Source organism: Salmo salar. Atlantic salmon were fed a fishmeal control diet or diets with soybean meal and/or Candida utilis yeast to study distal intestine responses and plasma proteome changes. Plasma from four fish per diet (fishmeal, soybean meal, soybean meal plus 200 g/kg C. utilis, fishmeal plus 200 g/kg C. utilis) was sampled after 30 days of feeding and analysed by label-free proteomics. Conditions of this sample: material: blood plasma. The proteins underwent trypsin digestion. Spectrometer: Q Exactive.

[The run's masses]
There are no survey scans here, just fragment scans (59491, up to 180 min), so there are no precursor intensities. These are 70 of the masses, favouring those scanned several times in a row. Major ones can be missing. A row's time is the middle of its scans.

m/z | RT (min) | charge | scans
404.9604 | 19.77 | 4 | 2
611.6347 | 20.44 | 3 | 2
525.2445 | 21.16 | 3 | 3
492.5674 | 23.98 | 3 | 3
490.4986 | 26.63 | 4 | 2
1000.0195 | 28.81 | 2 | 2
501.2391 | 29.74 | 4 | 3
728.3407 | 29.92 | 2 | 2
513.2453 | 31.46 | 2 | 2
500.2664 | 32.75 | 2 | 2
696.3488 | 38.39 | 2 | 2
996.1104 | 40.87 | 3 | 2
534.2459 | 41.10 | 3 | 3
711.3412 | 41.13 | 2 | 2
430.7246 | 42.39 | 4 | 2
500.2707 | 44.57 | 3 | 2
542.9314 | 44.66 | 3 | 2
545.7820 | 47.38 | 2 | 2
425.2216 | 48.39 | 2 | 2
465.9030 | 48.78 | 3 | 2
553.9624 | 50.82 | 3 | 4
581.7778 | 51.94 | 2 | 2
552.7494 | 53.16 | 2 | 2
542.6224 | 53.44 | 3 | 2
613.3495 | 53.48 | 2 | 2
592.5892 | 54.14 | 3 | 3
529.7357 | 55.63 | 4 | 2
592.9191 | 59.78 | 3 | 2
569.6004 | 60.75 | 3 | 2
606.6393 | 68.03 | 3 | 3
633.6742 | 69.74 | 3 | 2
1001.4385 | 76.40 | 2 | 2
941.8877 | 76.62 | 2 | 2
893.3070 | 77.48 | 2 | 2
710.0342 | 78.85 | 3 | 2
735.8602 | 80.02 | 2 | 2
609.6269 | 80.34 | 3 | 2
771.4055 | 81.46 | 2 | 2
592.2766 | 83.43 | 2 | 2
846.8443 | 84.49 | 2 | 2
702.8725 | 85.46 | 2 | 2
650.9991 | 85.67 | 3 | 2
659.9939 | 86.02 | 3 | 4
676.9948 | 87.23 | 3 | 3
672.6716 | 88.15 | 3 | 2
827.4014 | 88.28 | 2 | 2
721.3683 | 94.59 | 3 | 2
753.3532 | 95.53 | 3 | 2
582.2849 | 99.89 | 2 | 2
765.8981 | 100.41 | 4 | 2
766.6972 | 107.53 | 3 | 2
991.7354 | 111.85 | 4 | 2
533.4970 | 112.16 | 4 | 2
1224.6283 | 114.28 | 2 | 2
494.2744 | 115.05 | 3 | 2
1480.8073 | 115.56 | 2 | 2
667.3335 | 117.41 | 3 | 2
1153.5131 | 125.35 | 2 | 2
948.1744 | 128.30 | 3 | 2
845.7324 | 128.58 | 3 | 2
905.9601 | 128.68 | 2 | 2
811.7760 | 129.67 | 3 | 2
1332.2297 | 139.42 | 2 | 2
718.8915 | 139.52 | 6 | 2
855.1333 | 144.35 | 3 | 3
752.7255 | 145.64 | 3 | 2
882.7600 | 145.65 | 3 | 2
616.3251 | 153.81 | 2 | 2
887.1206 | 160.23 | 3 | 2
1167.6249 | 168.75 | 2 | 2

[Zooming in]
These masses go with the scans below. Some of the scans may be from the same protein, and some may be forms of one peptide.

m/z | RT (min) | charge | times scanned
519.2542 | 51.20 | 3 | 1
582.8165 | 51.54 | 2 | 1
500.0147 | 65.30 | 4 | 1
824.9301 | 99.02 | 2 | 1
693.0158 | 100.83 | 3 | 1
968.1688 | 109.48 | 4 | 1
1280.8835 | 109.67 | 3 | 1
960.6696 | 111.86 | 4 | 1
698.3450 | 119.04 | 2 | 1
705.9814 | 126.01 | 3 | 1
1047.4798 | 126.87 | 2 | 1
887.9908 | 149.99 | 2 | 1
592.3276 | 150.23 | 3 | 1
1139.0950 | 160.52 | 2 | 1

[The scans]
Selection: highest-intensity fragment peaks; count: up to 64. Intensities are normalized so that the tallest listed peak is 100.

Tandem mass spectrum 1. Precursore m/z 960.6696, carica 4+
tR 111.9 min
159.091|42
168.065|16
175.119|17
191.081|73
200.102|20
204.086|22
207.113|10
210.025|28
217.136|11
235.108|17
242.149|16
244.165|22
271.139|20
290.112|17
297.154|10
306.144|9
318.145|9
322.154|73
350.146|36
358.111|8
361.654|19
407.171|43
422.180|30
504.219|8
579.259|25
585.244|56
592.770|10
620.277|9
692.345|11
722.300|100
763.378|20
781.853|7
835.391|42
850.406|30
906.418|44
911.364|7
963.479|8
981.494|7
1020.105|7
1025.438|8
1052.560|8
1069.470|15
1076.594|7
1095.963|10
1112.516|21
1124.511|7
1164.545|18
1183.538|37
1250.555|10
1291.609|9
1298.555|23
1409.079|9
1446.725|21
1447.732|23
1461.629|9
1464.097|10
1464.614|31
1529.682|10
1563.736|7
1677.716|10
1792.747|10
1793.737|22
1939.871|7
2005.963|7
Proposed peptide: YWGAAAYLQSGNDDHWVIDTDYDNYAIHYSC[+57.0215]R
Match confidence: confident
Fragment matches: 175.119 y1; 422.180 y3; 585.244 y4; 722.300 y5; 361.654 y5²⁺; 835.391 y6; 906.418 y7; 1069.470 y8; 1183.538 y9; 1298.555 y10; 1461.629 y11; 1677.716 y13; 1792.747 y14; 1095.963 y17²⁺; 350.146 b2; 407.171 b3; 620.277 b6; 1464.097 y24-NH3²⁺; 322.154 a2; 200.102 internal-GAA; 207.113 internal-AY-CO; 235.108 internal-AY; 242.149 internal-LQ; 271.139 internal-GAAA; 306.144 internal-AAY; 159.091 imm. W; 1793.737 y14 M+1

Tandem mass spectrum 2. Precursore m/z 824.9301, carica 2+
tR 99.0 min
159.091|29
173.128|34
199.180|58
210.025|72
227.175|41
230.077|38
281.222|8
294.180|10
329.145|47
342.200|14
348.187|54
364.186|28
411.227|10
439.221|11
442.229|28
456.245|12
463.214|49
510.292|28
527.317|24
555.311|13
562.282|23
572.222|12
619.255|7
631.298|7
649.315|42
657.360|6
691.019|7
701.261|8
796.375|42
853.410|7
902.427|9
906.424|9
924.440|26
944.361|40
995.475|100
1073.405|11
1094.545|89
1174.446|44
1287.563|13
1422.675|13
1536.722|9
Proposed peptide: LLDNVVAQFSVDGSGK
Match confidence: confident
Fragment matches: 348.187 y4; 463.214 y5; 562.282 y6; 649.315 y7; 796.375 y8; 924.440 y9; 995.475 y10; 1094.545 y11; 1422.675 y14; 227.175 b2; 342.200 b3; 456.245 b4; 555.311 b5; 631.298 y7-H2O; 906.424 y9-H2O; 439.221 b4-NH3; 199.180 a2; 527.317 a5; 230.077 internal-DN; 329.145 internal-DNV; 442.229 internal-LDNV

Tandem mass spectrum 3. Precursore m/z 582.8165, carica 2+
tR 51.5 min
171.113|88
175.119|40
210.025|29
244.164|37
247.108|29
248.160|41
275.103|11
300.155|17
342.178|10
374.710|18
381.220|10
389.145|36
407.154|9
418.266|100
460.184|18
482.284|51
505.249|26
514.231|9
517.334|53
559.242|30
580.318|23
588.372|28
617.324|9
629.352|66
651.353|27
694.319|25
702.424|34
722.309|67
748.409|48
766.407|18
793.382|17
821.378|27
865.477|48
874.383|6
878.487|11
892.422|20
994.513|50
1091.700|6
Proposed peptide: AVEYNAVGLTK
Match confidence: confident
Fragment matches: 248.160 y2; 418.266 y4; 517.334 y5; 588.372 y6; 865.477 y8; 994.513 y9; 171.113 b2; 300.155 b3; 342.178 internal-NAVG; 389.145 internal-EYN-H2O; 407.154 internal-EYN

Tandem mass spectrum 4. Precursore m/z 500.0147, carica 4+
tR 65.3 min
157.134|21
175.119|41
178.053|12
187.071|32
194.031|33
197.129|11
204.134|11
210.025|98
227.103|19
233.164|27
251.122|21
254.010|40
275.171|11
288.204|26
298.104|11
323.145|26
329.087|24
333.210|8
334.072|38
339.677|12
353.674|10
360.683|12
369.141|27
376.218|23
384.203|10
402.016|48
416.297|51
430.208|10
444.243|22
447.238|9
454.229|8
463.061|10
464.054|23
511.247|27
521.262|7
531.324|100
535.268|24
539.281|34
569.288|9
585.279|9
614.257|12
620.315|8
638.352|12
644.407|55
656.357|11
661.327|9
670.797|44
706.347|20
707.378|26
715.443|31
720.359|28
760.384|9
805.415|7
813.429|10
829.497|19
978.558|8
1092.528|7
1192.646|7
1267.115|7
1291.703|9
Proposed peptide: NAHVFHVTDFNAIDKIR
Match confidence: confident
Fragment matches: 175.119 y1; 288.204 y2; 416.297 y3; 531.324 y4; 644.407 y5; 715.443 y6; 829.497 y7; 1192.646 y10; 1291.703 y11; 323.145 b3; 569.288 b5; 706.347 b6; 353.674 b6²⁺; 805.415 b7; 511.247 b9²⁺; 384.203 internal-HVF; 521.262 internal-HVFH

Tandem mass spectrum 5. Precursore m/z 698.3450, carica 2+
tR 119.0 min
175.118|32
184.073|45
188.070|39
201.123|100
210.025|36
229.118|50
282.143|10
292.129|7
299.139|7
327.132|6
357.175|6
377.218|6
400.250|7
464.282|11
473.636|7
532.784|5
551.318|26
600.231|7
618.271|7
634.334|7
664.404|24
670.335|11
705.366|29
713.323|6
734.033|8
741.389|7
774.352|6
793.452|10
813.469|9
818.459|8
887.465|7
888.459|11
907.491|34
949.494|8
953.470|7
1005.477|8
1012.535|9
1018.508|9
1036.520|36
Proposed peptide: DLMENELSGFLK
Match confidence: confident
Fragment matches: 464.282 y4; 551.318 y5; 664.404 y6; 793.452 y7; 907.491 y8; 1036.520 y9; 229.118 b2; 1018.508 y9-H2O; 201.123 a2; 292.129 internal-SGF; 357.175 internal-NEL

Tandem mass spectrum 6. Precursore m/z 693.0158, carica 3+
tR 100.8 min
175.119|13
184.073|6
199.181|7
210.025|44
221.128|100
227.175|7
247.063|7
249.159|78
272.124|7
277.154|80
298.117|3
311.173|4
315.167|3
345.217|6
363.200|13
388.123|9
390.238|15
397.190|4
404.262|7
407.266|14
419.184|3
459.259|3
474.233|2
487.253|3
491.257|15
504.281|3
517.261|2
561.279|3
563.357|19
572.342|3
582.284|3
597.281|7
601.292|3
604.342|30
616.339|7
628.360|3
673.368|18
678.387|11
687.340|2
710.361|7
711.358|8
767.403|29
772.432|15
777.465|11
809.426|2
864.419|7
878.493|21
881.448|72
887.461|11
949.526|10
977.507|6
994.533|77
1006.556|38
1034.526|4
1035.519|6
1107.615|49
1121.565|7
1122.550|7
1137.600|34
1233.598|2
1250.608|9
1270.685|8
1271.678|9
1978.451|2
Proposed peptide: QWVSNLVESFDVGPDKTR
Match confidence: fairly confident
Fragment matches: 175.119 y1; 404.262 y3; 616.339 y5; 673.368 y6; 772.432 y7; 887.461 y8; 1034.526 y9; 1121.565 y10; 561.279 y10²⁺; 1250.608 y11; 1233.598 y11-NH3; 298.117 b2-NH3; 397.190 b3-NH3; 597.281 b5-H2O; 710.361 b6-H2O; 711.358 b6-NH3; 809.426 b7-H2O; 687.340 precursor-NH3³⁺

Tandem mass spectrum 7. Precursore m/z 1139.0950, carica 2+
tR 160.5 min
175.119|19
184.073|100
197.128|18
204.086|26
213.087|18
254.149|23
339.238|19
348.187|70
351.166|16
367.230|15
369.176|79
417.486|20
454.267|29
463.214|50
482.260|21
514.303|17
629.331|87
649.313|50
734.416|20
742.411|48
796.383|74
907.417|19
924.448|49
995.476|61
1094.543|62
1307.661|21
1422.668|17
Against scan 2, the neutral mass is about 628.33 Da heavier. Recurring here: scan 2's y4, y5, y7, y8, y9, y10, y11 and y14.
Proposed peptide: DPVGLFLLDNVVAQFSVDGSGK
Match confidence: confident
Fragment matches: 348.187 y4; 463.214 y5; 649.313 y7; 796.383 y8; 924.448 y9; 995.476 y10; 1094.543 y11; 1307.661 y13; 1422.668 y14; 213.087 b2; 369.176 b4; 482.260 b5; 629.331 b6; 742.411 b7; 907.417 y9-NH3; 351.166 b4-H2O; 454.267 a5; 197.128 internal-PV; 254.149 internal-PVG; 367.230 internal-PVGL; 514.303 internal-PVGLF

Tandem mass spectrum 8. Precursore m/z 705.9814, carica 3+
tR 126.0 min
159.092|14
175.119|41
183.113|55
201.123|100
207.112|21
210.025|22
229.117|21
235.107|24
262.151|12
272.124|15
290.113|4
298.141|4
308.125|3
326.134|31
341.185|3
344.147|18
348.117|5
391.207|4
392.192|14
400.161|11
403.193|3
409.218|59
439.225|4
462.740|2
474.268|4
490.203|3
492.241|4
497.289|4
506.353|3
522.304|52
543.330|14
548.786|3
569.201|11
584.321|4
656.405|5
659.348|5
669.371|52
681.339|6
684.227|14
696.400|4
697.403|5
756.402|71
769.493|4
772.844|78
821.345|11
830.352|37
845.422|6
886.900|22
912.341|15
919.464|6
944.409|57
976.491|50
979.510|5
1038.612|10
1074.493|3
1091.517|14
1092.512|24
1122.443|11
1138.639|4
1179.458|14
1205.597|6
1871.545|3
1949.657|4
Proposed peptide: EVDLDGTC[+57.0215]LDGYSFIFSR and a sodium ion in place of a proton (+21.982 Da), position not fixed by the fragments
Match confidence: fairly confident
Fragment matches: 175.119 y1; 262.151 y2; 409.218 y3; 522.304 y4; 669.371 y5; 756.402 y6; 919.464 y7; 976.491 y8; 1091.517 y9; 830.352 y14²⁺; 886.900 y15²⁺; 944.409 y16²⁺; 229.117 b2; 344.147 b3; 912.341 b8; 391.207 y3-H2O; 392.192 y3-NH3; 1074.493 y9-NH3; 821.345 y14-H2O²⁺; 326.134 b3-H2O; 439.225 b4-H2O; 1122.443 b10-H2O; 1179.458 b11-H2O; 201.123 a2; 207.112 internal-SF-CO; 235.107 internal-SF; 290.113 internal-GYS-H2O; 308.125 internal-GYS

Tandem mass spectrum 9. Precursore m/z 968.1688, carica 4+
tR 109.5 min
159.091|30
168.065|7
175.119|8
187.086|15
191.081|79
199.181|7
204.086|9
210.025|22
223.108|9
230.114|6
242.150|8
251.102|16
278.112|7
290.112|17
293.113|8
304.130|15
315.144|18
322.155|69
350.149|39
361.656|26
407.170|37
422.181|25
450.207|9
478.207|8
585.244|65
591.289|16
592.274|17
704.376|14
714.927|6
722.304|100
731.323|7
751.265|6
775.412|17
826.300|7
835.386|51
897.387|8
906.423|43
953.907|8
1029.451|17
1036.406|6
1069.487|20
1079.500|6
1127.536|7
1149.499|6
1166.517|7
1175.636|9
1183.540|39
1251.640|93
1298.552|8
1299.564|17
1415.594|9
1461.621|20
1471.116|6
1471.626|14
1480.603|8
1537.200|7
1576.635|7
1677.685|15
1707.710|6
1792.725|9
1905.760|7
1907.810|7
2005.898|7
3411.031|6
Proposed peptide: YWGAASYLQTGNDDHWVIDTDYDNYAIHYSC[+57.0215]R
Match confidence: confident
Fragment matches: 175.119 y1; 422.181 y3; 585.244 y4; 722.304 y5; 361.656 y5²⁺; 835.386 y6; 906.423 y7; 1069.487 y8; 1183.540 y9; 592.274 y9²⁺; 1298.552 y10; 1461.621 y11; 731.323 y11²⁺; 1576.635 y12; 1677.685 y13; 1792.725 y14; 1415.594 y23²⁺; 350.149 b2; 407.170 b3; 478.207 b4; 1471.116 y24-NH3²⁺; 322.155 a2; 223.108 internal-SY-CO; 230.114 internal-QT; 242.150 internal-LQ; 251.102 internal-SY; 278.112 internal-NY; 315.144 internal-WGA; 159.091 imm. W; 1471.626 y24-NH3²⁺ M+1

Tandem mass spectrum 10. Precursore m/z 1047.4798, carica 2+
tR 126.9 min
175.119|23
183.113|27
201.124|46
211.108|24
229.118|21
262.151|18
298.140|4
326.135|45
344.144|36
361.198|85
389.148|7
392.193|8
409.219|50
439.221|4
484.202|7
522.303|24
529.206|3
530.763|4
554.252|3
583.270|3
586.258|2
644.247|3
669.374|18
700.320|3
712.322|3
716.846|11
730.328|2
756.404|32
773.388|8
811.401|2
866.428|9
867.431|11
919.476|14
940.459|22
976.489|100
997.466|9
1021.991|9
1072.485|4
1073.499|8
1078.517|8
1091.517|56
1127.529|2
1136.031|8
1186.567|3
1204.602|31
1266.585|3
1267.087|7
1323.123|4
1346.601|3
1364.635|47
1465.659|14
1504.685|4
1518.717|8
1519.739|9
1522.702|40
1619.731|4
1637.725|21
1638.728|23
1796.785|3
Compared with scan 8, this peptide measures about 21.98 Da lighter. Recurring here: that scan's y2, y3, y4, y5, y6, y7, y8 and y9.
Proposed peptide: EVDLDGTC[+57.0215]LDGYSFIFSR
Match confidence: confident
Fragment matches: 175.119 y1; 262.151 y2; 409.219 y3; 522.303 y4; 669.374 y5; 756.404 y6; 919.476 y7; 976.489 y8; 1091.517 y9; 1204.602 y10; 1364.635 y11; 1522.702 y13; 1637.725 y14; 229.118 b2; 344.144 b3; 730.328 b7; 392.193 y3-NH3; 1073.499 y9-H2O; 1504.685 y13-H2O; 211.108 b2-H2O; 326.135 b3-H2O; 439.221 b4-H2O; 712.322 b7-H2O; 201.124 a2; 389.148 internal-C[+57.0215]LD; 1638.728 y14 M+1

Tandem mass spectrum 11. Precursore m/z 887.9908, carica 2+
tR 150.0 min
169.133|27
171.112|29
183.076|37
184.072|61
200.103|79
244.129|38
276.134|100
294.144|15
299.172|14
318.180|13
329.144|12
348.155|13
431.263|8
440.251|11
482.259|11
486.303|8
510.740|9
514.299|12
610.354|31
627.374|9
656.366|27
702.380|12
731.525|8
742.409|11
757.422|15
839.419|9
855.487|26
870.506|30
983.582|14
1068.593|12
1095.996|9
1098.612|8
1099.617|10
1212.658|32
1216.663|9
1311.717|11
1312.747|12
Proposed peptide: KDPVGLFLLDNVVAQF
Match confidence: confident
Fragment matches: 294.144 y2; 244.129 b2; 440.251 b4; 610.354 b6; 757.422 b7; 870.506 b8; 983.582 b9; 1098.612 b10; 1212.658 b11; 1311.717 b12; 656.366 b12²⁺; 276.134 y2-H2O; 348.155 y3-NH3; 299.172 internal-VAQ; 318.180 internal-GLF; 329.144 internal-DNV; 431.263 internal-GLFL; 514.299 internal-PVGLF; 1099.617 b10 M+1

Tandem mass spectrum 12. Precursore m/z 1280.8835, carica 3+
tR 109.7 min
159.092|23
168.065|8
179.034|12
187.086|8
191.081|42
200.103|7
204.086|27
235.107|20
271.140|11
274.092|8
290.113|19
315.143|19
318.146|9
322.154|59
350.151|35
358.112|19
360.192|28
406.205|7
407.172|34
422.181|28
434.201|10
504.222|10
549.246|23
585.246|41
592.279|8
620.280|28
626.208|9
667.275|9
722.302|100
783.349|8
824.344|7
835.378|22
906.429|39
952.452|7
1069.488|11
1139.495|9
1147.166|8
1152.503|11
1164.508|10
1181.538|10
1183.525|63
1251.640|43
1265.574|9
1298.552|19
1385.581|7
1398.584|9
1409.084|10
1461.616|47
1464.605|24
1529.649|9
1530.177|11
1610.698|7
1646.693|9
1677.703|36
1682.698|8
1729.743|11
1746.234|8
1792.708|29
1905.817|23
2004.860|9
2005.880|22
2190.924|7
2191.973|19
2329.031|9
Relative to scan 1, the neutral mass is about 0.98 Da heavier. The peaks in common include that scan's y5, y6, y7, y8, y9, y10, y11 and y13.
Proposed peptide: YWGAAAYLQSGN[+0.9840]DDHWVIDTDYDNYAIHYSC[+57.0215]R
Match confidence: leaning
Fragment matches: 422.181 y3; 585.246 y4; 722.302 y5; 835.378 y6; 906.429 y7; 1069.488 y8; 1183.525 y9; 592.279 y9²⁺; 1298.552 y10; 1461.616 y11; 1677.703 y13; 1792.708 y14; 1905.817 y15; 2004.860 y16; 2190.924 y17; 1164.508 y18²⁺; 1409.084 y23²⁺; 1529.649 y25²⁺; 1646.693 y27²⁺; 1746.234 y30²⁺; 350.151 b2; 407.172 b3; 549.246 b5; 620.280 b6; 783.349 b7; 1398.584 b13; 1464.605 y24-NH3²⁺; 1265.574 b12-H2O; 322.154 a2; 200.103 internal-GAA; 235.107 internal-AY; 271.140 internal-GAAA; 315.143 internal-WGA; 159.092 imm. W

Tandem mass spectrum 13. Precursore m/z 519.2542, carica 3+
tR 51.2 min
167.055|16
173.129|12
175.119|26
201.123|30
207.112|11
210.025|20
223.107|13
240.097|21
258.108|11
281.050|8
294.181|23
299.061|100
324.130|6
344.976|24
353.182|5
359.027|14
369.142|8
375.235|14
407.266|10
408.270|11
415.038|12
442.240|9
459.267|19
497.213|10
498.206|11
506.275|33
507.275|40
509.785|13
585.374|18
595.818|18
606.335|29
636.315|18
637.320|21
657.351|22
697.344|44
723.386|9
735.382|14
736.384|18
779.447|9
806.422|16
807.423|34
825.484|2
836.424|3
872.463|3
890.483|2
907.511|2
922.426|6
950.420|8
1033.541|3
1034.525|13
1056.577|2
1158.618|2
Proposed peptide: YSDRPTTEFNLGR
Match confidence: confident
Fragment matches: 175.119 y1; 459.267 y4; 606.335 y5; 735.382 y6; 836.424 y7; 1034.525 y9; 595.818 y10²⁺; 950.420 b8; 442.240 y4-NH3; 223.107 a2; 922.426 a8

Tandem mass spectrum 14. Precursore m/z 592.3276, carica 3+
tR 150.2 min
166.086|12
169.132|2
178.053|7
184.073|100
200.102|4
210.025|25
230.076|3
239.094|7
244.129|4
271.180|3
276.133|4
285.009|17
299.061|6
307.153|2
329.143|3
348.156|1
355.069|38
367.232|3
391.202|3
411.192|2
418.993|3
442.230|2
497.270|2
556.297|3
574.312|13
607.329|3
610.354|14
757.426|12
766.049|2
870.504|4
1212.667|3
The same neutral mass as scan 11, at another charge and at about the same time. The peaks in common include that scan's b2, b6, b7, b8 and b11.
Proposed peptide: KDPVGLFLLDNVVAQF
Match confidence: fairly confident
Fragment matches: 166.086 y1; 244.129 b2; 497.270 b5; 610.354 b6; 757.426 b7; 870.504 b8; 1212.667 b11; 276.133 y2-H2O; 348.156 y3-NH3

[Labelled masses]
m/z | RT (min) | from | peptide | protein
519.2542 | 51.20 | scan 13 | YSDRPTTEFNLGR | Collagen alpha-1(XXII) chain isoform X1 (A0A1S3M3L4)
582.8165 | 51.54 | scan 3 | AVEYNAVGLTK | Collagen alpha-1(XXII) chain isoform X1 (A0A1S3M3L4)
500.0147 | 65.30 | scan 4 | NAHVFHVTDFNAIDKIR | Collagen alpha-1(XXII) chain isoform X1 (A0A1S3M3L4)
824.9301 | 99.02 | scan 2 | LLDNVVAQFSVDGSGK | Plasma retinol-binding protein II (A0A1S3NEB8)
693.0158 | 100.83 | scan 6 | QWVSNLVESFDVGPDKTR | Collagen alpha-1(XXII) chain isoform X1 (A0A1S3M3L4)
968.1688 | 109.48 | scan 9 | YWGAASYLQTGNDDHWVIDTDYDNYAIHYSC[+57.0215]R | a variant or close relative of Plasma retinol-binding protein II (A0A1S3NEB8)
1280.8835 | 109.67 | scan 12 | YWGAAAYLQSGN[+0.9840]DDHWVIDTDYDNYAIHYSC[+57.0215]R (uncertain) | Plasma retinol-binding protein II (A0A1S3NEB8), if the peptide is right
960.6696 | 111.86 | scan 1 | YWGAAAYLQSGNDDHWVIDTDYDNYAIHYSC[+57.0215]R | Plasma retinol-binding protein II (A0A1S3NEB8)
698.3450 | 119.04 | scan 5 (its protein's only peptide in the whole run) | DLMENELSGFLK | S10A1 (rests on one peptide)
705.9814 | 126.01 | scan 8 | EVDLDGTC[+57.0215]LDGYSFIFSR + a sodium ion in place of a proton (+21.982 Da) (site open) | Plasma retinol-binding protein II (A0A1S3NEB8)
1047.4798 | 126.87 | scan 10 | EVDLDGTC[+57.0215]LDGYSFIFSR | Plasma retinol-binding protein II (A0A1S3NEB8)
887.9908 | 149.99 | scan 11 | KDPVGLFLLDNVVAQF | Plasma retinol-binding protein II (A0A1S3NEB8)
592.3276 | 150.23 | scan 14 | KDPVGLFLLDNVVAQF | Plasma retinol-binding protein II (A0A1S3NEB8)
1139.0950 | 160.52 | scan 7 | DPVGLFLLDNVVAQFSVDGSGK | Plasma retinol-binding protein II (A0A1S3NEB8)

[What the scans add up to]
- Scans 1, 2, 7, 8, 9, 10, 11 and 14: 6 peptides of Plasma retinol-binding protein II (LOC106578982, A0A1S3NEB8) or of its close relatives. Scan 12 may belong here too.
- Scans 3, 4, 6 and 13: 4 peptides of Collagen alpha-1(XXII) chain isoform X1 (LOC106570233, A0A1S3M3L4). These scans cover residues 60-77, 83-95, 195-211 and 337-347 of its 1624 residues.